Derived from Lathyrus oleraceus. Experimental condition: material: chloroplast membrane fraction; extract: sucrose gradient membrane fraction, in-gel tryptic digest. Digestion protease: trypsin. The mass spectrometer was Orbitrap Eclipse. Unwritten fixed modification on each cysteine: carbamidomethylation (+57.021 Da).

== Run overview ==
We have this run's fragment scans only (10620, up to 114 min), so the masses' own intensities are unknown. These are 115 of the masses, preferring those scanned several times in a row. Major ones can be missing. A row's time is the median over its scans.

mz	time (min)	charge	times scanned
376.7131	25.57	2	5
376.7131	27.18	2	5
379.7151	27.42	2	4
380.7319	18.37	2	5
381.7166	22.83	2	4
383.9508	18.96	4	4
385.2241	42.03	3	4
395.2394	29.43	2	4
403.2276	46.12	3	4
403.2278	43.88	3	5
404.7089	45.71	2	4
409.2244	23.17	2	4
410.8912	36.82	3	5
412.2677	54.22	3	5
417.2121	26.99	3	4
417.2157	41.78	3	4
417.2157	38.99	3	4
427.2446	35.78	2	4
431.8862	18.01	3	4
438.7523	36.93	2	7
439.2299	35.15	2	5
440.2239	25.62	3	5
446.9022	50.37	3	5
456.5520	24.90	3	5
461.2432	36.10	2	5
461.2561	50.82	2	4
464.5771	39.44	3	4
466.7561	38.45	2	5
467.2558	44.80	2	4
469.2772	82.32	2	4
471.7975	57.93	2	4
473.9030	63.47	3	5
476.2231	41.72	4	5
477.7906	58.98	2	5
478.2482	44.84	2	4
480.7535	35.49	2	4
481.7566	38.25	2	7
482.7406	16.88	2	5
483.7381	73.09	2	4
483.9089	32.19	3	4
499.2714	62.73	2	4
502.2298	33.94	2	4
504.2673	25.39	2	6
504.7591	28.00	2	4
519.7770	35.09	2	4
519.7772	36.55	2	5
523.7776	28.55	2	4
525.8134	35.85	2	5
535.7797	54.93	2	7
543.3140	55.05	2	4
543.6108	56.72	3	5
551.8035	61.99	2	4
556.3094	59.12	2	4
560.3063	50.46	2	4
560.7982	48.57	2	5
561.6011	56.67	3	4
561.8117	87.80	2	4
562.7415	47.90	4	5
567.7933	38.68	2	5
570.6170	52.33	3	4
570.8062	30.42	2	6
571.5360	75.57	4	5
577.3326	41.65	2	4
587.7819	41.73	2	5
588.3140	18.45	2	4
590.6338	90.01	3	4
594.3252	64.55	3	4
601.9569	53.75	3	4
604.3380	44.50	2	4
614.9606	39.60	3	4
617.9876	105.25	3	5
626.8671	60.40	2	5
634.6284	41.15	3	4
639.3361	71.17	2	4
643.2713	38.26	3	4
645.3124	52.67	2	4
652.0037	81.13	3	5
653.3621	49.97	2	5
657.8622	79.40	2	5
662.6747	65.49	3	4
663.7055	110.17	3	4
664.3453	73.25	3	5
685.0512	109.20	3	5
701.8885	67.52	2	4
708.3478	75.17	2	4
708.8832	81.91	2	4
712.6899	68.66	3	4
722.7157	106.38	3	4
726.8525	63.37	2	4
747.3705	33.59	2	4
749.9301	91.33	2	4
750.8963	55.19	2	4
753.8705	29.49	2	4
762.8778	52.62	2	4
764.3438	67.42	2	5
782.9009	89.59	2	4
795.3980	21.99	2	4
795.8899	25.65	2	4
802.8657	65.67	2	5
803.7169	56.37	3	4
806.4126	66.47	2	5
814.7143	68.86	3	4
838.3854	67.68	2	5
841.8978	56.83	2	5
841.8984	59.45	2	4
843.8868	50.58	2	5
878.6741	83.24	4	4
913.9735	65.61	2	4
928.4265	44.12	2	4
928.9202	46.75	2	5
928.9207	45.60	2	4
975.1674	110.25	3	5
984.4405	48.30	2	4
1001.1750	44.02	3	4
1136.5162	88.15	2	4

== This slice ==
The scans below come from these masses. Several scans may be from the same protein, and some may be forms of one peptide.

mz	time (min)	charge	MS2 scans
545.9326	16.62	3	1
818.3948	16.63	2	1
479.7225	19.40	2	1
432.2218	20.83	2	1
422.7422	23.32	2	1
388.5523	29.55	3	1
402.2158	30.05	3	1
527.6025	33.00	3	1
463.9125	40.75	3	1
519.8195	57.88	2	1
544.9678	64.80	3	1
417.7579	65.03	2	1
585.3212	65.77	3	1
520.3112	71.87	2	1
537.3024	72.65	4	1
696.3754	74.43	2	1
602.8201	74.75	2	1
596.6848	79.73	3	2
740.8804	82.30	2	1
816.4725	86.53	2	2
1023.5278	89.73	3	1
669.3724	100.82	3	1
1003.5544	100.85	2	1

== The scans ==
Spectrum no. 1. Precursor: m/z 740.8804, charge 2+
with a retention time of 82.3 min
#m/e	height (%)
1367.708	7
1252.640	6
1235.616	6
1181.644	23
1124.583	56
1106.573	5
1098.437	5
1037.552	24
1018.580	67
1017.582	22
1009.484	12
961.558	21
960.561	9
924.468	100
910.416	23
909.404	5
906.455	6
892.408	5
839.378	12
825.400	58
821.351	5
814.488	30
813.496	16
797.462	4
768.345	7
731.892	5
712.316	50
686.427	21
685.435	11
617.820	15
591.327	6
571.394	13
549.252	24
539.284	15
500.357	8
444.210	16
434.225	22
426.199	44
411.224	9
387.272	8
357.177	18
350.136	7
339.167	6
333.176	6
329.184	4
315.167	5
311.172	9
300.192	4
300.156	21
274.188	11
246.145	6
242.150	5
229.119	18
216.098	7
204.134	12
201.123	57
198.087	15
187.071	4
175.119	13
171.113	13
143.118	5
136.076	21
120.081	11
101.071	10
What each peak is: 204.134 [y2] | 333.176 [y3] | 434.225 [y4] | 549.252 [y5] | 712.316 [y6] | 825.400 [y7] | 924.468 [y8] | 1037.552 [y9] | 1124.583 [y10] | 1252.640 [y11] | 229.119 [b2] | 357.177 [b3] | 444.210 [b4] | 315.167 [y3-H2O] | 906.455 [y8-H2O] | 1106.573 [y10-H2O] | 1235.616 [y11-NH3] | 617.820 [y11-H2O²⁺] | 339.167 [b3-H2O] | 426.199 [b4-H2O] | 539.284 [b5-H2O] | 201.123 [a2] | 329.184 [a3] | 187.071 [int. EG] | 198.087 [int. QS-H2O] | 216.098 [int. QS] | 242.150 [int. LQ] | 300.192 [int. SIV] | 101.071 [imm Q] | 136.076 [imm Y]
Possible peptides:
- DLQSIVLYDTEGK, secure, 99%
Apparently also in the isolation window: LGEYGFQNALIVR (2+), giving 171.113 [b2] | 175.119 [y1] | 274.188 [y2] | 300.156 [b3] | 387.272 [y3] | 500.357 [y4] | 571.394 [y5] | 685.435 [y6] | 813.496 [y7] | 960.561 [y8] | 1017.582 [y9]

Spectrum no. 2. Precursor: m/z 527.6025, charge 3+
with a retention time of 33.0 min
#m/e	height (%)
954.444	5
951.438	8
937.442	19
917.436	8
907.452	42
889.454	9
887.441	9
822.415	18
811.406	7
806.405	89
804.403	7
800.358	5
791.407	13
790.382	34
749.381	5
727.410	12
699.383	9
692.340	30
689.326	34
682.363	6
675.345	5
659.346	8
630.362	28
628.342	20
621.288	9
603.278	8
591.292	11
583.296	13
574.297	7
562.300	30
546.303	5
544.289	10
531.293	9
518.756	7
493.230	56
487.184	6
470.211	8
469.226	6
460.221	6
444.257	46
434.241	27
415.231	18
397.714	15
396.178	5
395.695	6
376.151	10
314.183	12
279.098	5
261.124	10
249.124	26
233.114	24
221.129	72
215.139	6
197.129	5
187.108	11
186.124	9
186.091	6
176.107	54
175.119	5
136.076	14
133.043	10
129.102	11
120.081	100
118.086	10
What each peak is: 175.119 [y1] | 444.257 [y4] | 591.292 [y5] | 692.340 [y6] | 791.407 [y7] | 951.438 [y8] | 434.241 [b4] | 531.293 [b5] | 630.362 [b6] | 889.454 [b8] | 628.342 [y6-CH4SO] | 727.410 [y7-CH4SO] | 887.441 [y8-CH4SO] | 460.221 [int. VCVT] | 133.043 [imm C(cam)] | 136.076 [imm Y]
Possible peptides:
- KAYAPVCVTM(+15.99)PTAR, secure, 99%

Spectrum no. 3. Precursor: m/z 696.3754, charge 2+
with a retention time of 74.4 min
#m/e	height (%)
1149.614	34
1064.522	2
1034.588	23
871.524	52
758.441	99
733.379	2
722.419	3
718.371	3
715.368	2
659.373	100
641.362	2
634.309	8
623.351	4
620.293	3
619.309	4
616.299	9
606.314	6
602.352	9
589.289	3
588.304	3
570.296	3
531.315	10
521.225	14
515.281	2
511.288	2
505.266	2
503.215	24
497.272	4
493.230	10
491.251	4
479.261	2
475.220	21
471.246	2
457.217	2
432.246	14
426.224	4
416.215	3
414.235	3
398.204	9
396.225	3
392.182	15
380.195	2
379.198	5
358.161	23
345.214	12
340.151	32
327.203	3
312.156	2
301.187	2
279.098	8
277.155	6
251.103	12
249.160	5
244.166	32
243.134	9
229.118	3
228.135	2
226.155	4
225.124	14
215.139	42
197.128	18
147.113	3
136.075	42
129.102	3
What each peak is: 147.113 [y1] | 244.166 [y2] | 345.214 [y3] | 432.246 [y4] | 531.315 [y5] | 602.352 [y6] | 659.373 [y7] | 758.441 [y8] | 871.524 [y9] | 1034.588 [y10] | 1149.614 [y11] | 243.134 [b2] | 358.161 [b3] | 521.225 [b4] | 634.309 [b5] | 733.379 [b6] | 129.102 [y1-H2O] | 226.155 [y2-H2O] | 327.203 [y3-H2O] | 414.235 [y4-H2O] | 641.362 [y7-H2O] | 225.124 [b2-H2O] | 340.151 [b3-H2O] | 503.215 [b4-H2O] | 616.299 [b5-H2O] | 715.368 [b6-H2O] | 215.139 [a2] | 493.230 [a4] | 606.314 [a5] | 228.135 [int. VGA] | 229.118 [int. LD] | 249.160 [int. YL-CO] | 251.103 [int. DY-CO] | 277.155 [int. YL] | 279.098 [int. DY] | 392.182 [int. LDY] | 491.251 [int. DYLV] | 505.266 [int. LDYL] | 136.075 [imm Y]
Possible peptides:
- ELDYLVGAVSTPK, secure, 99%

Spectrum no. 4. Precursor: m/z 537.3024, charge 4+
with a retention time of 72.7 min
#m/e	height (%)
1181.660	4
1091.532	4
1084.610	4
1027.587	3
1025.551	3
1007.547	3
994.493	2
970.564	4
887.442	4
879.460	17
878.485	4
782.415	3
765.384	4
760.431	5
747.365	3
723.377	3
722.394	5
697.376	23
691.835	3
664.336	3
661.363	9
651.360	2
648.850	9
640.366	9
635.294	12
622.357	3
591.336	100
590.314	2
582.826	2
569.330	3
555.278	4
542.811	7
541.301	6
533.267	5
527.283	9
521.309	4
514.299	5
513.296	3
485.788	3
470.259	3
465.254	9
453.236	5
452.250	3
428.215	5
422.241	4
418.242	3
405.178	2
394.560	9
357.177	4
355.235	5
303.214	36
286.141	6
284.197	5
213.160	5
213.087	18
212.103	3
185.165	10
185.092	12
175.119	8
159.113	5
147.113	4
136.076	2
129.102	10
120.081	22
What each peak is: 175.119 [y1] | 303.214 [y2] | 418.242 [y3] | 533.267 [y4] | 661.363 [y5] | 760.431 [y6] | 970.564 [y8] | 485.788 [y8²⁺] | 1027.587 [y9] | 514.299 [y9²⁺] | 1084.610 [y10] | 542.811 [y10²⁺] | 1181.660 [y11] | 591.336 [y11²⁺] | 394.560 [y11³⁺] | 648.850 [y12²⁺] | 697.376 [y13²⁺] | 465.254 [y13³⁺] | 213.160 [b2] | 284.197 [b3] | 355.235 [b4] | 640.366 [b7] | 582.826 [y11-NH3²⁺] | 622.357 [b7-H2O] | 185.165 [a2] | 185.092 [int. PD-CO] | 212.103 [int. PGG] | 213.087 [int. PD] | 286.141 [int. IDG] | 357.177 [int. AIDG] | 422.241 [int. PGGPL] | 521.309 [int. PGGPLV]
Possible peptides:
- LVAAIDGLPDPGGPLVKDDKR, secure, 98%

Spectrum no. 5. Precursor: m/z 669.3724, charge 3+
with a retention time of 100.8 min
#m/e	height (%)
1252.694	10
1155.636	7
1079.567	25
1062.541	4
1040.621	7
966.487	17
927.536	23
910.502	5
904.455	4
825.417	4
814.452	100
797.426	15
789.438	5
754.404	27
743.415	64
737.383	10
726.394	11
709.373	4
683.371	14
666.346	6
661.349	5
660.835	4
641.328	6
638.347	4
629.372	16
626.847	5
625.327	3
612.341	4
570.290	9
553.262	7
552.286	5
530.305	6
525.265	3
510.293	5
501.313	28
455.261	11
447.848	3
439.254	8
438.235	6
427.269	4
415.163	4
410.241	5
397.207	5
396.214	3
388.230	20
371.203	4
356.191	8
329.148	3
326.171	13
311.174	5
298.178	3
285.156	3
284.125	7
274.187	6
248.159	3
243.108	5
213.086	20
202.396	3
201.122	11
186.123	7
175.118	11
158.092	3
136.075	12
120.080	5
What each peak is: 175.118 [y1] | 274.187 [y2] | 388.230 [y3] | 501.313 [y4] | 629.372 [y5] | 743.415 [y6] | 814.452 [y7] | 927.536 [y8] | 1040.621 [y9] | 1155.636 [y10] | 1252.694 [y11] | 626.847 [y11²⁺] | 356.191 [b4] | 455.261 [b5] | 570.290 [b6] | 683.371 [b7] | 754.404 [b8] | 966.487 [b10] | 1079.567 [b11] | 158.092 [y1-NH3] | 371.203 [y3-NH3] | 612.341 [y5-NH3] | 726.394 [y6-NH3] | 797.426 [y7-NH3] | 910.502 [y8-NH3] | 438.235 [b5-NH3] | 553.262 [b6-NH3] | 666.346 [b7-NH3] | 737.383 [b8-NH3] | 1062.541 [b11-NH3] | 427.269 [a5] | 213.086 [int. PD] | 243.108 [int. NQ] | 284.125 [int. APD] | 285.156 [int. GLN] | 326.171 [int. PDL] | 329.148 [int. NVD] | 397.207 [int. DIAP] | 439.254 [int. PDLI] | 510.293 [int. PDLIA]
Possible peptides:
- AGLNVDIAPDLIANQLNVR, secure, 99%

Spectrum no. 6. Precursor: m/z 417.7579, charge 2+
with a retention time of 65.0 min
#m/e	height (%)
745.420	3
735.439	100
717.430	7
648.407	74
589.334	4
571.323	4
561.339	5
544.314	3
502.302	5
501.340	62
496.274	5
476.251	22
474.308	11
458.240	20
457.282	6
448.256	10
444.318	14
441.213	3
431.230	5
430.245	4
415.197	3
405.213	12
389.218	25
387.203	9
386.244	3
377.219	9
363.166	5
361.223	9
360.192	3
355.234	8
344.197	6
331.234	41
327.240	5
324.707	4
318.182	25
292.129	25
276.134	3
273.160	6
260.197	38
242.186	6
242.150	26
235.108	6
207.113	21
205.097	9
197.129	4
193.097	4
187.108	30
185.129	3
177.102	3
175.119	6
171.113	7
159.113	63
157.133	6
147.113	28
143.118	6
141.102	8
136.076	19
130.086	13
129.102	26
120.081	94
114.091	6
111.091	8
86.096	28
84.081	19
What each peak is: 147.113 [y1] | 260.197 [y2] | 331.234 [y3] | 444.318 [y4] | 501.340 [y5] | 648.407 [y6] | 324.707 [y6²⁺] | 735.439 [y7] | 187.108 [b2] | 129.102 [y1-H2O] | 130.086 [y1-NH3] | 242.186 [y2-H2O] | 717.430 [y7-H2O] | 159.113 [a2] | 143.118 [int. GL-CO] | 157.133 [int. LA-CO] | 171.113 [int. GL] | 177.102 [int. FG-CO] | 185.129 [int. LA] | 205.097 [int. FG] | 207.113 [int. SF-CO] | 235.108 [int. SF] | 242.150 [int. GLA] | 292.129 [int. SFG] | 318.182 [int. FGL] | 355.234 [int. GLAL] | 389.218 [int. FGLA] | 405.213 [int. SFGL] | 84.081 [imm K-NH3] | 86.096 [imm L/I] | 120.081 [imm F]
Possible peptides:
- VSFGLALK, secure, 99%

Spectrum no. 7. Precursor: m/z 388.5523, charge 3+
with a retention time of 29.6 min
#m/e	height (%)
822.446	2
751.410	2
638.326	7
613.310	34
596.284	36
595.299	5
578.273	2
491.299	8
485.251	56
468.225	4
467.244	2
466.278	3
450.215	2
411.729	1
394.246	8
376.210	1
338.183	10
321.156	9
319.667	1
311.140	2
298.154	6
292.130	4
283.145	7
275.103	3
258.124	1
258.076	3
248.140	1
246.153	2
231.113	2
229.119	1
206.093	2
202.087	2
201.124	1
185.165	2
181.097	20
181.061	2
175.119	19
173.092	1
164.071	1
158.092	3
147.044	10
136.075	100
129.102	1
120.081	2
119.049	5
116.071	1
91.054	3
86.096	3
What each peak is: 175.119 [y1] | 338.183 [y2] | 466.278 [y3] | 638.326 [y5] | 319.667 [y5²⁺] | 751.410 [y6] | 376.210 [y6²⁺] | 822.446 [y7] | 411.729 [y7²⁺] | 158.092 [y1-NH3] | 321.156 [y2-NH3] | 467.244 [y8-H2O²⁺] | 185.165 [a2] | 201.124 [int. VE-CO] | 229.119 [int. VE] | 86.096 [imm L/I] | 136.075 [imm Y]
Possible peptides:
- LVEAIGDKYR, secure, 99%

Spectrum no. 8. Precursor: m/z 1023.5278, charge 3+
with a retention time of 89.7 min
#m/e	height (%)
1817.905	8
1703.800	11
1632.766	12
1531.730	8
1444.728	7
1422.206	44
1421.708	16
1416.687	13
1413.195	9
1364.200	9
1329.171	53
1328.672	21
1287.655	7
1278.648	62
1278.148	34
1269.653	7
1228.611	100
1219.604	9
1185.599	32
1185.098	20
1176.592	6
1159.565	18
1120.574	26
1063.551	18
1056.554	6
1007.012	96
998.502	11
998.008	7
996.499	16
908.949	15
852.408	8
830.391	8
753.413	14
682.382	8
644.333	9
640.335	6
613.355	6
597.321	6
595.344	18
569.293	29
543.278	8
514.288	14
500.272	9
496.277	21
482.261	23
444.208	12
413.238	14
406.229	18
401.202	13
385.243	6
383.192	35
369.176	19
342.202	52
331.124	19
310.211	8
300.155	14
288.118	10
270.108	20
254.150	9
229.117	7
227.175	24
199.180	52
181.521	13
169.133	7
What each peak is: 406.229 [y4] | 569.293 [y5] | 682.382 [y6] | 753.413 [y7] | 996.499 [y9] | 1159.565 [y10] | 1287.655 [y11] | 644.333 [y11²⁺] | 1416.687 [y12] | 1531.730 [y13] | 1632.766 [y14] | 1703.800 [y15] | 852.408 [y15²⁺] | 908.949 [y16²⁺] | 1007.012 [y18²⁺] | 1063.551 [y19²⁺] | 1120.574 [y20²⁺] | 1185.098 [y21²⁺] | 1228.611 [y22²⁺] | 1278.148 [y23²⁺] | 1328.672 [y24²⁺] | 1364.200 [y25²⁺] | 1421.708 [y26²⁺] | 227.175 [b2] | 342.202 [b3] | 413.238 [b4] | 514.288 [b5] | 613.355 [b6] | 1056.554 [b10] | 1269.653 [y11-H2O] | 998.008 [y18-H2O²⁺] | 998.502 [y18-NH3²⁺] | 1176.592 [y21-NH3²⁺] | 1219.604 [y22-H2O²⁺] | 1413.195 [y26-NH3²⁺] | 496.277 [b5-H2O] | 595.344 [b6-H2O] | 1185.599 [b22-NH3²⁺] | 199.180 [a2] | 385.243 [a4] | 229.117 [int. LD] | 270.108 [int. DAT-H2O] | 288.118 [int. DAT] | 300.155 [int. LDA] | 310.211 [int. LPV] | 331.124 [int. SEN] | 401.202 [int. LDAT] | 444.208 [int. SENL] | 597.321 [int. PVLATD] | 1278.648 [y23²⁺ 13C] | 1329.171 [y24²⁺ 13C] | 1422.206 [y26²⁺ 13C]
Possible peptides:
- ILDATVSENLPVLATDEKYNEAIYSTAK, secure, 99%

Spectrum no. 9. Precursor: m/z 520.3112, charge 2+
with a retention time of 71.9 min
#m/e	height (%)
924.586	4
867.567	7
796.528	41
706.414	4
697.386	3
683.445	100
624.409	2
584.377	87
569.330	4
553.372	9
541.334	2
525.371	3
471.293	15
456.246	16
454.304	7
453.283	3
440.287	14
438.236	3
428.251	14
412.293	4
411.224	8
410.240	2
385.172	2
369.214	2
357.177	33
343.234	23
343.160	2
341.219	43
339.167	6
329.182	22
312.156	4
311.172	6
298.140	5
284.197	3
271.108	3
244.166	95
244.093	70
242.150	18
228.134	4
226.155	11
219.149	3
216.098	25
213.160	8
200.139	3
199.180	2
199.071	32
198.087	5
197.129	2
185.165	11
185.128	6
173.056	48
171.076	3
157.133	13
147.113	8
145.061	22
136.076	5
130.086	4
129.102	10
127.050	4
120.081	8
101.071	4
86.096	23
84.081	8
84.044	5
What each peak is: 147.113 [y1] | 244.166 [y2] | 343.234 [y3] | 471.293 [y4] | 584.377 [y5] | 683.445 [y6] | 796.528 [y7] | 867.567 [y8] | 924.586 [y9] | 173.056 [b2] | 244.093 [b3] | 357.177 [b4] | 456.246 [b5] | 569.330 [b6] | 697.386 [b7] | 129.102 [y1-H2O] | 130.086 [y1-NH3] | 226.155 [y2-H2O] | 453.283 [y4-H2O] | 339.167 [b4-H2O] | 438.236 [b5-H2O] | 145.061 [a2] | 216.098 [a3] | 329.182 [a4] | 428.251 [a5] | 541.334 [a6] | 157.133 [int. AL-CO] | 185.128 [int. AL] | 185.165 [int. LV-CO] | 197.129 [int. VP] | 200.139 [int. QV-CO] | 213.160 [int. LV] | 228.134 [int. QV] | 242.150 [int. LQ] | 284.197 [int. ALV] | 341.219 [int. VLQ] | 440.287 [int. VLQV] | 454.304 [int. LVLQ] | 84.044 [imm Q-NH3] | 84.081 [imm K-NH3] | 86.096 [imm L/I] | 101.071 [imm Q]
Possible peptides:
- N(+0.98)GALVLQVPK, secure, 99%

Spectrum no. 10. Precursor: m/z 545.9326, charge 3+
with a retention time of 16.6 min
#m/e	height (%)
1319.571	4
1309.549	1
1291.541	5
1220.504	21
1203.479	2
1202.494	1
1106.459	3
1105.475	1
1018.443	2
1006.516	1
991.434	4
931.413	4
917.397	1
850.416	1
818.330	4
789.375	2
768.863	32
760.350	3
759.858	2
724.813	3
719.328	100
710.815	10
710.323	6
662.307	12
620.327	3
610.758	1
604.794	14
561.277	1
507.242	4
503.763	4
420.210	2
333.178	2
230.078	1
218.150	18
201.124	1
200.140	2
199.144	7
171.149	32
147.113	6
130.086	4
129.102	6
What each peak is: 147.113 [y1] | 218.150 [y2] | 333.178 [y3] | 420.210 [y4] | 507.242 [y5] | 620.327 [y6] | 850.416 [y8] | 1006.516 [y9] | 503.763 [y9²⁺] | 561.277 [y10²⁺] | 604.794 [y11²⁺] | 662.307 [y12²⁺] | 719.328 [y13²⁺] | 768.863 [y14²⁺] | 199.144 [b2] | 129.102 [y1-H2O] | 130.086 [y1-NH3] | 200.140 [y2-H2O] | 201.124 [y2-NH3] | 710.323 [y13-H2O²⁺] | 710.815 [y13-NH3²⁺] | 759.858 [y14-H2O²⁺] | 760.350 [y14-NH3²⁺] | 171.149 [a2] | 230.078 [int. ND]
Possible peptides:
- VVNDSDRTELSSDAK, secure, 99%

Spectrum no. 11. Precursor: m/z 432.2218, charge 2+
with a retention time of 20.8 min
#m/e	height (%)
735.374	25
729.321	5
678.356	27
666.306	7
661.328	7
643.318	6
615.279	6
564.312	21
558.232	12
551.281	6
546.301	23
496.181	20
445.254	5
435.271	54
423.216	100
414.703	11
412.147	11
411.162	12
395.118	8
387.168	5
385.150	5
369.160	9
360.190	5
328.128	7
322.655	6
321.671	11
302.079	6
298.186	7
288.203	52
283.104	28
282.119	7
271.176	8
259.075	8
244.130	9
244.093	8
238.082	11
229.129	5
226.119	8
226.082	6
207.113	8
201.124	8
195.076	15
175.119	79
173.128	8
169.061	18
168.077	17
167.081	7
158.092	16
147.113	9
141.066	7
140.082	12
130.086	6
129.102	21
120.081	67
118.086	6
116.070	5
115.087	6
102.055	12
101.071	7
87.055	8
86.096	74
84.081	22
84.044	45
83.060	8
What each peak is: 175.119 [y1] | 288.203 [y2] | 435.271 [y3] | 564.312 [y4] | 678.356 [y5] | 735.374 [y6] | 271.176 [y2-NH3] | 546.301 [y4-H2O] | 661.328 [y5-NH3] | 168.077 [b2-H2O] | 169.061 [b2-NH3] | 282.119 [b3-H2O] | 283.104 [b3-NH3] | 411.162 [b4-H2O] | 412.147 [b4-NH3] | 558.232 [b5-H2O] | 101.071 [a1] | 158.092 [a2] | 423.216 [parent-H2O²⁺] | 226.082 [int. NE-H2O] | 244.093 [int. NE] | 84.044 [imm E-H2O] | 86.096 [imm L/I] | 87.055 [imm N] | 102.055 [imm E] | 120.081 [imm F]
Possible peptides:
- QGNEFIR, secure, 99%

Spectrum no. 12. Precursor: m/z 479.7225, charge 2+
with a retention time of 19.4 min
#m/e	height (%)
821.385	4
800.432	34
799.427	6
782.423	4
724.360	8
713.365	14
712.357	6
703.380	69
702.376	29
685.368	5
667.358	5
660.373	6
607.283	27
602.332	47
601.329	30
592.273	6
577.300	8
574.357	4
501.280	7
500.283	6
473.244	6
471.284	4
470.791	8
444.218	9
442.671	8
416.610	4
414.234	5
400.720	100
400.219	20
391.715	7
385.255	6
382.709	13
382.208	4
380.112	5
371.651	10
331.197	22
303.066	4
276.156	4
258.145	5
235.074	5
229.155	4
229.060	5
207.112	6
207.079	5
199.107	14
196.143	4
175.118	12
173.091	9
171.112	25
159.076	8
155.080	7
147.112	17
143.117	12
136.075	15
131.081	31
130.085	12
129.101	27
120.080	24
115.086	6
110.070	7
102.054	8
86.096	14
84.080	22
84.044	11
What each peak is: 147.112 [y1] | 331.197 [y3] | 577.300 [y5] | 235.074 [b2] | 129.101 [y1-H2O] | 130.085 [y1-NH3] | 414.234 [y4-CH4SO] | 660.373 [y6-CH4SO] | 207.079 [a2] | 84.080 [imm K-NH3] | 120.080 [imm F]
Possible peptides:
- M(+15.99)SFVM(+15.99)PSK, probable, 90%

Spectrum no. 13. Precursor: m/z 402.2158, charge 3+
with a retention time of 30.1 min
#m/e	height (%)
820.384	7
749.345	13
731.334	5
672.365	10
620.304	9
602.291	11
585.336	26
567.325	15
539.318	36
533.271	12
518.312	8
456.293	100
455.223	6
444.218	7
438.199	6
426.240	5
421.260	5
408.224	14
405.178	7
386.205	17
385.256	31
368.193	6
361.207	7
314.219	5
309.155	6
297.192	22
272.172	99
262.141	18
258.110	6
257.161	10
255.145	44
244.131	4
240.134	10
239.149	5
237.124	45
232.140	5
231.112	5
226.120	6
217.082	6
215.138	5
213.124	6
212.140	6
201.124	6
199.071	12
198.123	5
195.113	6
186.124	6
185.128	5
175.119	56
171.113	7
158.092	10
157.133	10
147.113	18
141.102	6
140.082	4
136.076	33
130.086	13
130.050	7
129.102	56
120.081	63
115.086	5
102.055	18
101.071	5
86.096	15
What each peak is: 175.119 [y1] | 272.172 [y2] | 385.256 [y3] | 456.293 [y4] | 585.336 [y5] | 672.365 [y6] | 257.161 [b2] | 386.205 [b3] | 533.271 [b4] | 620.304 [b5] | 749.345 [b6] | 820.384 [b7] | 158.092 [y1-NH3] | 255.145 [y2-NH3] | 567.325 [y5-H2O] | 239.149 [b2-H2O] | 240.134 [b2-NH3] | 120.081 [b2-H2O²⁺] | 368.193 [b3-H2O] | 602.291 [b5-H2O] | 731.334 [b6-H2O] | 157.133 [int. AL-CO] | 185.128 [int. AL] | 199.071 [int. SE-H2O] | 217.082 [int. SE] | 258.110 [int. QE] | 405.178 [int. QEF] | 86.096 [imm L/I] | 101.071 [imm Q] | 102.055 [imm E]
Possible peptides:
- KQEFSEALPR, secure, 99%

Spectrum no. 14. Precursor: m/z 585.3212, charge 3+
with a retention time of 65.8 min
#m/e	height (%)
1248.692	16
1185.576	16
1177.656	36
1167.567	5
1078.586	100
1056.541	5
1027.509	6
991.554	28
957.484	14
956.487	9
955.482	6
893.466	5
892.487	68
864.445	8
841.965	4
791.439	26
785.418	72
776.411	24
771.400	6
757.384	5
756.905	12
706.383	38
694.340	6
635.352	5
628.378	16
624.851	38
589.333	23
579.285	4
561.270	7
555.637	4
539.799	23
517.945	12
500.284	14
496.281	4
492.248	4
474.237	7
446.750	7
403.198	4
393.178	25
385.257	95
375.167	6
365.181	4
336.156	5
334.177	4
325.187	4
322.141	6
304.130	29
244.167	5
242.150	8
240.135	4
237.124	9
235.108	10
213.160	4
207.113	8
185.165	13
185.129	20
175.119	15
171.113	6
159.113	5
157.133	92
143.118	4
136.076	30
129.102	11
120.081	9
What each peak is: 175.119 [y1] | 385.257 [y3] | 500.284 [y4] | 628.378 [y5] | 791.439 [y6] | 892.487 [y7] | 446.750 [y7²⁺] | 991.554 [y8] | 496.281 [y8²⁺] | 1078.586 [y9] | 539.799 [y9²⁺] | 1177.656 [y10] | 589.333 [y10²⁺] | 1248.692 [y11] | 624.851 [y11²⁺] | 706.383 [y12²⁺] | 756.905 [y13²⁺] | 785.418 [y14²⁺] | 841.965 [y15²⁺] | 185.129 [b2] | 242.150 [b3] | 776.411 [y14-H2O²⁺] | 325.187 [b4-H2O] | 157.133 [a2] | 143.118 [int. LG-CO] | 171.113 [int. LG] | 207.113 [int. YA-CO] | 235.108 [int. YA] | 304.130 [int. GTY-H2O] | 322.141 [int. GTY] | 334.177 [int. YAV] | 336.156 [int. TYA] | 393.178 [int. GTYA] | 136.076 [imm Y]
Possible peptides:
- ALGTYAVSVTYKDPIR, secure, 99%

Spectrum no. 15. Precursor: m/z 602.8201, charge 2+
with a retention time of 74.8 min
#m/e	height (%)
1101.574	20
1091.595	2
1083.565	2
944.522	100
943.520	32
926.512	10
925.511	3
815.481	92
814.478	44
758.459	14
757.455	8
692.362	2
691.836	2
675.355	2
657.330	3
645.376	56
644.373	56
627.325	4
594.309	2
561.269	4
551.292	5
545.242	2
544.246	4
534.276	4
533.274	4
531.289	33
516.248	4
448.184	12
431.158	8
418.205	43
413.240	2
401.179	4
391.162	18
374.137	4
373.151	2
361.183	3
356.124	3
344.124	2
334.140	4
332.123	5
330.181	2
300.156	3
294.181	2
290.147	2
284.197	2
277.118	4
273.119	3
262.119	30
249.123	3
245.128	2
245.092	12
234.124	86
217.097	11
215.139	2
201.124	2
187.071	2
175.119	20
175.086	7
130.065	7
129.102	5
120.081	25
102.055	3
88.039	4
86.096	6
What each peak is: 175.119 [y1] | 290.147 [y2] | 361.183 [y3] | 418.205 [y4] | 531.289 [y5] | 644.373 [y6] | 757.455 [y7] | 814.478 [y8] | 943.520 [y9] | 262.119 [b2] | 391.162 [b3] | 448.184 [b4] | 561.269 [b5] | 273.119 [y2-NH3] | 401.179 [y4-NH3] | 925.511 [y9-H2O] | 245.092 [b2-NH3] | 373.151 [b3-H2O] | 374.137 [b3-NH3] | 431.158 [b4-NH3] | 544.246 [b5-NH3] | 657.330 [b6-NH3] | 234.124 [a2] | 533.274 [a5] | 594.309 [parent-NH3²⁺] | 187.071 [int. EG] | 249.123 [int. FE-CO] | 277.118 [int. FE] | 284.197 [int. GIL] | 300.156 [int. EGI] | 334.140 [int. FEG] | 413.240 [int. EGIL] | 86.096 [imm L/I] | 88.039 [imm D] | 102.055 [imm E] | 120.081 [imm F]
Possible peptides:
- NFEGILIGADR, secure, 99%

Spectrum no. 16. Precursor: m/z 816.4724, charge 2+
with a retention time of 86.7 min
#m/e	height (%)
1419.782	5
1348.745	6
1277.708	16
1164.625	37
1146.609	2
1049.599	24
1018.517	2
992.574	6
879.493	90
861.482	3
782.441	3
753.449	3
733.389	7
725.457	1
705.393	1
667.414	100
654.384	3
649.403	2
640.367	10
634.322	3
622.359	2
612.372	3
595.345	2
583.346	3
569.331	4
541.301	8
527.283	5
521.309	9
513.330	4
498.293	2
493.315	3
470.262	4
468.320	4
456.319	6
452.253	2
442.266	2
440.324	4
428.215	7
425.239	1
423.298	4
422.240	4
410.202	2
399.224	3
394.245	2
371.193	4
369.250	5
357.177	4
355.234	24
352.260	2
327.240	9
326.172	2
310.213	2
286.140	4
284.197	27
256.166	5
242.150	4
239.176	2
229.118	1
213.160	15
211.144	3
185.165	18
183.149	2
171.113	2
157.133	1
Compared with scan 4, this peptide measures about 514.25 Da lighter. Shared peaks include scan 4's b2, b3, b4 and b7. Moved by the same mass: that scan's y8 to 456.319 (y4 here), y11 to 667.414 (y7 here).
What each peak is: 456.319 [y4] | 667.414 [y7] | 782.441 [y8] | 879.493 [y9] | 992.574 [y10] | 1049.599 [y11] | 1164.625 [y12] | 1277.708 [y13] | 1348.745 [y14] | 1419.782 [y15] | 213.160 [b2] | 284.197 [b3] | 355.234 [b4] | 468.320 [b5] | 583.346 [b6] | 640.367 [b7] | 753.449 [b8] | 861.482 [y9-H2O] | 1146.609 [y12-H2O] | 622.359 [b7-H2O] | 185.165 [a2] | 327.240 [a4] | 440.324 [a5] | 612.372 [a7] | 725.457 [a8] | 171.113 [int. VA] | 183.149 [int. LP-CO] | 211.144 [int. LP] | 229.118 [int. ID] | 242.150 [int. VAA] | 256.166 [int. AAI] | 286.140 [int. IDG] | 310.213 [int. PLV] | 326.172 [int. LPD] | 357.177 [int. AIDG] | 371.193 [int. AAID] | 399.224 [int. IDGL] | 422.240 [int. PGGPL] | 521.309 [int. PGGPLV]
Possible peptides:
- LVAAIDGLPDPGGPLVK, secure, 99%

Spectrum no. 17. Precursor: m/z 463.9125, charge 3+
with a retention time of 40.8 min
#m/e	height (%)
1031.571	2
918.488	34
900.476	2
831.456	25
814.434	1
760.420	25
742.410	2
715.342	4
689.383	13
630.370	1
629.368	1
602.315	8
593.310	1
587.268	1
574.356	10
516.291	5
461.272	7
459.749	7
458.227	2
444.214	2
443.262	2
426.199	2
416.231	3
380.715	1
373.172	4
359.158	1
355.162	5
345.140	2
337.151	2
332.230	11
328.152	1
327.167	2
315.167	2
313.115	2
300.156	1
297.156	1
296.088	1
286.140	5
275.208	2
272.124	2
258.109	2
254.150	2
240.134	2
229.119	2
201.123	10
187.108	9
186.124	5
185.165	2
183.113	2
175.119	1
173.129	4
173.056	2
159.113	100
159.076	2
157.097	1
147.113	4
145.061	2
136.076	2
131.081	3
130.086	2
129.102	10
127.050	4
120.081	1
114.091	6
What each peak is: 147.113 [y1] | 275.208 [y2] | 332.230 [y3] | 461.272 [y4] | 574.356 [y5] | 689.383 [y6] | 760.420 [y7] | 380.715 [y7²⁺] | 831.456 [y8] | 416.231 [y8²⁺] | 918.488 [y9] | 459.749 [y9²⁺] | 1031.571 [y10] | 516.291 [y10²⁺] | 602.315 [y12²⁺] | 187.108 [b2] | 359.158 [b4] | 129.102 [y1-H2O] | 130.086 [y1-NH3] | 443.262 [y4-H2O] | 742.410 [y7-H2O] | 814.434 [y8-NH3] | 900.476 [y9-H2O] | 593.310 [y12-H2O²⁺] | 159.113 [a2] | 131.081 [int. SA-CO] | 145.061 [int. GD-CO] | 157.097 [int. VG] | 159.076 [int. SA] | 173.056 [int. GD] | 173.129 [int. LS-CO] | 183.113 [int. LS-H2O] | 186.124 [int. GK] | 201.123 [int. LS] | 229.119 [int. DL] | 258.109 [int. AAD] | 272.124 [int. VGD] | 286.140 [int. GDL] | 297.156 [int. EGK-H2O] | 300.156 [int. ADL] | 315.167 [int. EGK] | 345.140 [int. SAAD] | 373.172 [int. GDLS]
Possible peptides:
- SVGDLSAADLEGKK, secure, 99%

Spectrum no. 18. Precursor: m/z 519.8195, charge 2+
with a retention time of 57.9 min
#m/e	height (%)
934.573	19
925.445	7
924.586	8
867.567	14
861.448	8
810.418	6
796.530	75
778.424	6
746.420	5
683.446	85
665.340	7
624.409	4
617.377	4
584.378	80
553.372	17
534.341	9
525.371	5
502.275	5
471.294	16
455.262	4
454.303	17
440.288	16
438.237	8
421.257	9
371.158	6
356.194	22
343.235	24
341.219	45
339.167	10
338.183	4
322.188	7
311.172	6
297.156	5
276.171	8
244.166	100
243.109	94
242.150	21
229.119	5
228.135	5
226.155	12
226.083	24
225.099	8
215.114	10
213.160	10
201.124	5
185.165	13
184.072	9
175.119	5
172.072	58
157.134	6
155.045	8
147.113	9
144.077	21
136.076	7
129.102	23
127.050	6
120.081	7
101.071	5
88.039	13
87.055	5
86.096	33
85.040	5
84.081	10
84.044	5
Compared with scan 9, the neutral mass is about 0.98 Da lighter. Shared peaks include scan 9's y2, y3, y4, y5, y6, y7, y8 and y9. Shifted by that mass: that scan's b2 to 172.072, b3 to 243.109, b4 to 356.194, b5 to 455.262.
What each peak is: 147.113 [y1] | 244.166 [y2] | 343.235 [y3] | 471.294 [y4] | 584.378 [y5] | 683.446 [y6] | 796.530 [y7] | 867.567 [y8] | 924.586 [y9] | 172.072 [b2] | 243.109 [b3] | 356.194 [b4] | 455.262 [b5] | 129.102 [y1-H2O] | 226.155 [y2-H2O] | 155.045 [b2-NH3] | 225.099 [b3-H2O] | 226.083 [b3-NH3] | 338.183 [b4-H2O] | 339.167 [b4-NH3] | 438.237 [b5-NH3] | 87.055 [a1] | 144.077 [a2] | 215.114 [a3] | 185.165 [int. LV-CO] | 213.160 [int. LV] | 228.135 [int. QV] | 242.150 [int. LQ] | 341.219 [int. VLQ] | 440.288 [int. VLQV] | 454.303 [int. LVLQ] | 84.044 [imm Q-NH3] | 84.081 [imm K-NH3] | 86.096 [imm L/I] | 101.071 [imm Q]
Possible peptides:
- NGALVLQVPK, secure, 99%
Apparently also in the isolation window: LDEM(+15.99)IVFR (2+), giving 175.119 [y1] | 229.119 [b2] | 322.188 [y2] | 421.257 [y3] | 534.341 [y4] | 810.418 [y6] | 925.445 [y7]

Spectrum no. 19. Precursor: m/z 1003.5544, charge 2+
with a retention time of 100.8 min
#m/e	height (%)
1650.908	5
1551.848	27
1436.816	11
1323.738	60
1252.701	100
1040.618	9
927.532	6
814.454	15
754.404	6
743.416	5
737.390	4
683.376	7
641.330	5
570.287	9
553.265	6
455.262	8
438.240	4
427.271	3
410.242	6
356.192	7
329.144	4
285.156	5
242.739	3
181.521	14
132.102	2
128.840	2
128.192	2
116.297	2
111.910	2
Same neutral mass as scan 5, at another charge and at about the same time. Shared peaks include scan 5's b6, b7, b8, y6, y7, y8, y9 and y11.
What each peak is: 743.416 [y6] | 814.454 [y7] | 927.532 [y8] | 1040.618 [y9] | 1252.701 [y11] | 1323.738 [y12] | 1436.816 [y13] | 1551.848 [y14] | 1650.908 [y15] | 356.192 [b4] | 455.262 [b5] | 570.287 [b6] | 683.376 [b7] | 754.404 [b8] | 438.240 [b5-NH3] | 553.265 [b6-NH3] | 737.390 [b8-NH3] | 285.156 [int. GLN] | 329.144 [int. NVD]
Possible peptides:
- AGLNVDIAPDLIANQLNVR, secure, 99%

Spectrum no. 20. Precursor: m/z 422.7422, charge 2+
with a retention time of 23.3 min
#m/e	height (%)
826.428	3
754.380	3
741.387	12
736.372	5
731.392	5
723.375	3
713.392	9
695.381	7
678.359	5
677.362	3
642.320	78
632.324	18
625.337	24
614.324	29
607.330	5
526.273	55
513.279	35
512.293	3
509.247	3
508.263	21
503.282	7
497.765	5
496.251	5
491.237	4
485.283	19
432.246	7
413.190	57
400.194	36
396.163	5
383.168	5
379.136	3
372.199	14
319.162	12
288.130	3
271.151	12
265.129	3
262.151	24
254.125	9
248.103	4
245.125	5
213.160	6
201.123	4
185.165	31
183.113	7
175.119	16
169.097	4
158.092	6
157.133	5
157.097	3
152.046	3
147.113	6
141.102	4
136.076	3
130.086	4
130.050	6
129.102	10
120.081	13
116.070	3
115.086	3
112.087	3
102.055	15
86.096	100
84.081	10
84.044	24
Relative to scan 7, this peptide measures about 319.17 Da lighter. Shifted by that mass: that scan's y3 to 147.113 (y1 here), y5 to 319.162 (y3 here), y6 to 432.246 (y4 here), y7 to 503.282 (y5 here).
What each peak is: 147.113 [y1] | 319.162 [y3] | 432.246 [y4] | 503.282 [y5] | 632.324 [y6] | 731.392 [y7] | 213.160 [b2] | 129.102 [y1-H2O] | 130.086 [y1-NH3] | 185.165 [a2] | 84.044 [imm E-H2O] | 84.081 [imm K-NH3] | 86.096 [imm L/I] | 102.055 [imm E]
Possible peptides:
- LVEAIGDK, secure, 99%

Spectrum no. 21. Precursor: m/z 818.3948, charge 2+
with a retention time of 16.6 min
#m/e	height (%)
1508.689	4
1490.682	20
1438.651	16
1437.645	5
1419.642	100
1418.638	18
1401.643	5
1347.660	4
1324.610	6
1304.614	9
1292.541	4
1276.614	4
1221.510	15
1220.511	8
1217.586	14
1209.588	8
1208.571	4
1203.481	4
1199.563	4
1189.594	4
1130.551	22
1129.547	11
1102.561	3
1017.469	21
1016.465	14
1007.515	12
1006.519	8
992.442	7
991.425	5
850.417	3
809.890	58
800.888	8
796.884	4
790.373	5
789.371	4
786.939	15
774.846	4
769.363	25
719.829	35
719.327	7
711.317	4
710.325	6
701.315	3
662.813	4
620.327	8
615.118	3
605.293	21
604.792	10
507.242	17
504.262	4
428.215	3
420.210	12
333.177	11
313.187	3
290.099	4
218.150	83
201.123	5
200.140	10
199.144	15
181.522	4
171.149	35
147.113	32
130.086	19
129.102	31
Same neutral mass as scan 10, at another charge and at about the same time. The peaks in common include that scan's y3, y4, y5, y6, y8, y9, y11²⁺ and y13²⁺.
What each peak is: 147.113 [y1] | 218.150 [y2] | 333.177 [y3] | 420.210 [y4] | 507.242 [y5] | 620.327 [y6] | 850.417 [y8] | 1006.519 [y9] | 1208.571 [y11] | 604.792 [y11²⁺] | 1437.645 [y13] | 719.327 [y13²⁺] | 199.144 [b2] | 313.187 [b3] | 428.215 [b4] | 1016.465 [b9] | 1129.547 [b10] | 1418.638 [b13] | 129.102 [y1-H2O] | 130.086 [y1-NH3] | 200.140 [y2-H2O] | 201.123 [y2-NH3] | 1419.642 [y13-H2O] | 710.325 [y13-H2O²⁺] | 1199.563 [b11-NH3] | 701.315 [b13-NH3²⁺] | 171.149 [a2] | 809.890 [parent-NH3²⁺] | 290.099 [int. SSD]
Possible peptides:
- VVNDSDRTELSSDAK, secure, 99%

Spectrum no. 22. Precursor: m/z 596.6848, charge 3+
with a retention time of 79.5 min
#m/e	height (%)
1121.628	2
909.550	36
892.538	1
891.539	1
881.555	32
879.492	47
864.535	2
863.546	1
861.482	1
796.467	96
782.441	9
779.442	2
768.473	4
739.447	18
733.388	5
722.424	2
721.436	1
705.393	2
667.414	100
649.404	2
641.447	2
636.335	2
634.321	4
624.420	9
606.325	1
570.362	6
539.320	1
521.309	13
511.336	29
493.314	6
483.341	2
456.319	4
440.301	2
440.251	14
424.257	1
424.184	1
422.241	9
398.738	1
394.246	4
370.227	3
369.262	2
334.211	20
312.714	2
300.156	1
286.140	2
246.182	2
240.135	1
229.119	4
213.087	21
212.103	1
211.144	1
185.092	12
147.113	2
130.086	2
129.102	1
Against scan 16, the neutral mass is about 156.10 Da heavier. Recurring here: that scan's y4, y7, y8 and y9. Moved by the same mass: that scan's b2 to 369.262 (b3 here), b3 to 440.301 (b4 here), b4 to 511.336 (b5 here), b5 to 624.420 (b6 here), b6 to 739.447 (b7 here).
What each peak is: 147.113 [y1] | 246.182 [y2] | 456.319 [y4] | 570.362 [y6] | 667.414 [y7] | 334.211 [y7²⁺] | 782.441 [y8] | 879.492 [y9] | 440.251 [y9²⁺] | 369.262 [b3] | 440.301 [b4] | 511.336 [b5] | 624.420 [b6] | 312.714 [b6²⁺] | 739.447 [b7] | 370.227 [b7²⁺] | 796.467 [b8] | 398.738 [b8²⁺] | 909.550 [b9] | 1121.628 [b11] | 129.102 [y1-H2O] | 130.086 [y1-NH3] | 861.482 [y9-H2O] | 721.436 [b7-H2O] | 722.424 [b7-NH3] | 779.442 [b8-NH3] | 891.539 [b9-H2O] | 483.341 [a5] | 768.473 [a8] | 881.555 [a9] | 185.092 [int. PD-CO] | 211.144 [int. LP] | 212.103 [int. PGG] | 213.087 [int. PD] | 229.119 [int. ID] | 286.140 [int. IDG] | 300.156 [int. AID] | 422.241 [int. PGGPL] | 424.184 [int. PDPGG] | 521.309 [int. PGGPLV] | 892.538 [b9-H2O 13C]
Possible peptides:
- RLVAAIDGLPDPGGPLVK, secure, 99%

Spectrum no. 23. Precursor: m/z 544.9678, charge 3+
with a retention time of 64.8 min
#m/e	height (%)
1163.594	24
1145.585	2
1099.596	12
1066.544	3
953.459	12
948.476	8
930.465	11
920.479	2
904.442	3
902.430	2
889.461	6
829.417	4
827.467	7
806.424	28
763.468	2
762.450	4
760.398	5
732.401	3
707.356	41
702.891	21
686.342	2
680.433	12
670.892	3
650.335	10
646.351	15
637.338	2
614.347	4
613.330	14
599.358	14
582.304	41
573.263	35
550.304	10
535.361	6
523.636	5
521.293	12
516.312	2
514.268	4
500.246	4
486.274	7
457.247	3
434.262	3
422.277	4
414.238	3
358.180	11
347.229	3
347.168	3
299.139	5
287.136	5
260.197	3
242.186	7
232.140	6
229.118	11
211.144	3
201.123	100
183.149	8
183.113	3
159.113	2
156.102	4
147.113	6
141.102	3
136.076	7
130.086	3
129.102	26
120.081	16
What each peak is: 147.113 [y1] | 260.197 [y2] | 347.229 [y3] | 434.262 [y4] | 521.293 [y5] | 650.335 [y6] | 707.356 [y7] | 806.424 [y8] | 953.459 [y9] | 1066.544 [y10] | 1163.594 [y11] | 582.304 [y11²⁺] | 646.351 [y12²⁺] | 702.891 [y13²⁺] | 229.118 [b2] | 680.433 [b6] | 827.467 [b7] | 414.238 [b7²⁺] | 129.102 [y1-H2O] | 130.086 [y1-NH3] | 242.186 [y2-H2O] | 889.461 [y9-CH4SO] | 1099.596 [y11-CH4SO] | 1145.585 [y11-H2O] | 550.304 [y11-CH4SO²⁺] | 614.347 [y12-CH4SO²⁺] | 637.338 [y12-H2O²⁺] | 670.892 [y13-CH4SO²⁺] | 763.468 [b7-CH4SO] | 201.123 [a2] | 523.636 [parent-CH4SO³⁺] | 183.149 [int. PI-CO] | 211.144 [int. PI] | 358.180 [int. PIM(+15.99)] | 457.247 [int. PIM(+15.99)V] | 486.274 [int. KPIM(+15.99)] | 514.268 [int. PIM(+15.99)VG]
Possible peptides:
- DILKPIM(+15.99)VGESSSLK, secure, 99%

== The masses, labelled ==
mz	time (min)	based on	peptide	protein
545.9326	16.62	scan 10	VVNDSDRTELSSDAK	AT1G65230-like protein (A0A9D4XWK2)
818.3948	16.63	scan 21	VVNDSDRTELSSDAK	AT1G65230-like protein (A0A9D4XWK2)
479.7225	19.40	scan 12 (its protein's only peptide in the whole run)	M(+15.99)SFVM(+15.99)PSK	Heme-binding-like protein At3g10130, chloroplastic (A0A9D4XRL3) (rests on one peptide)
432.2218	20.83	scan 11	QGNEFIR	CAB215
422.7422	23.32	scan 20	LVEAIGDK	Zinc metalloprotease egy1 (A0A9D5B2Z6)
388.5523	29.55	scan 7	LVEAIGDKYR	Zinc metalloprotease egy1 (A0A9D5B2Z6)
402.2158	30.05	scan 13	KQEFSEALPR	Copper chaperone (A0A9D4VTZ0)
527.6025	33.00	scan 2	KAYAPVCVTM(+15.99)PTAR	Photosystem II 5 kDa protein, chloroplastic (A0A9D4VSA9)
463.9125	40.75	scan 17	SVGDLSAADLEGKK	Phosphoglycerate kinase (A0A9D5B9J8)
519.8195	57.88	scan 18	NGALVLQVPK	Protease Do-like 8 (A0A9D5BG97)
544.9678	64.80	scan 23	DILKPIM(+15.99)VGESSSLK	Protease Do-like 8 (A0A9D5BG97)
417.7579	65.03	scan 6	VSFGLALK	Zinc metalloprotease egy1 (A0A9D5B2Z6)
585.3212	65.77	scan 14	ALGTYAVSVTYKDPIR	AT1G65230-like protein (A0A9D4XWK2)
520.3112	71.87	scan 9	N(+0.98)GALVLQVPK	Protease Do-like 8 (A0A9D5BG97)
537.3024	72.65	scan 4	LVAAIDGLPDPGGPLVKDDKR	TPM domain-containing protein (A0A9D4WBK9)
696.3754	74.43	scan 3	ELDYLVGAVSTPK	Phosphoglycerate kinase (A0A9D5B9J8)
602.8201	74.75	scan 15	NFEGILIGADR	Protease Do-like 8 (A0A9D5BG97)
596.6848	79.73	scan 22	RLVAAIDGLPDPGGPLVK	TPM domain-containing protein (A0A9D4WBK9)
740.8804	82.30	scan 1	DLQSIVLYDTEGK	Copper chaperone (A0A9D4VTZ0)
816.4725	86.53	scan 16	LVAAIDGLPDPGGPLVK	TPM domain-containing protein (A0A9D4WBK9)
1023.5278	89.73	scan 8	ILDATVSENLPVLATDEKYNEAIYSTAK	TPM domain-containing protein (A0A9D4WBK9)
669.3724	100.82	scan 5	AGLNVDIAPDLIANQLNVR	Protease Do-like 8 (A0A9D5BG97)
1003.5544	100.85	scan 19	AGLNVDIAPDLIANQLNVR	Protease Do-like 8 (A0A9D5BG97)

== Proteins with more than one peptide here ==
- Scans 1 and 13: 2 peptides of Copper chaperone (KIW84_074344, A0A9D4VTZ0). These scans cover residues 208-217 and 419-431 of its 540 residues.
- Scans 3 and 17: 2 peptides of Phosphoglycerate kinase (KIW84_010283, A0A9D5B9J8). These scans cover residues 80-93 and 253-265 of its 480 residues.
- Scans 4, 8, 16 and 22: 4 peptides of TPM domain-containing protein (KIW84_064017, A0A9D4WBK9). These scans cover residues 197-246 of its 289 residues.
- Scans 5, 9, 15, 18, 19 and 23: 4 peptides of Protease Do-like 8 (KIW84_011892, A0A9D5BG97). These scans cover residues 205-215, 229-243 and 349-377 of its 452 residues.
- Scans 6, 7 and 20: 3 peptides of Zinc metalloprotease egy1 (KIW84_032921, A0A9D5B2Z6). These scans cover residues 180-189 and 209-216 of its 537 residues.
- Scans 10, 14 and 21: 2 peptides of AT1G65230-like protein (KIW84_033412, A0A9D4XWK2). These scans cover residues 82-96 and 148-163 of its 336 residues.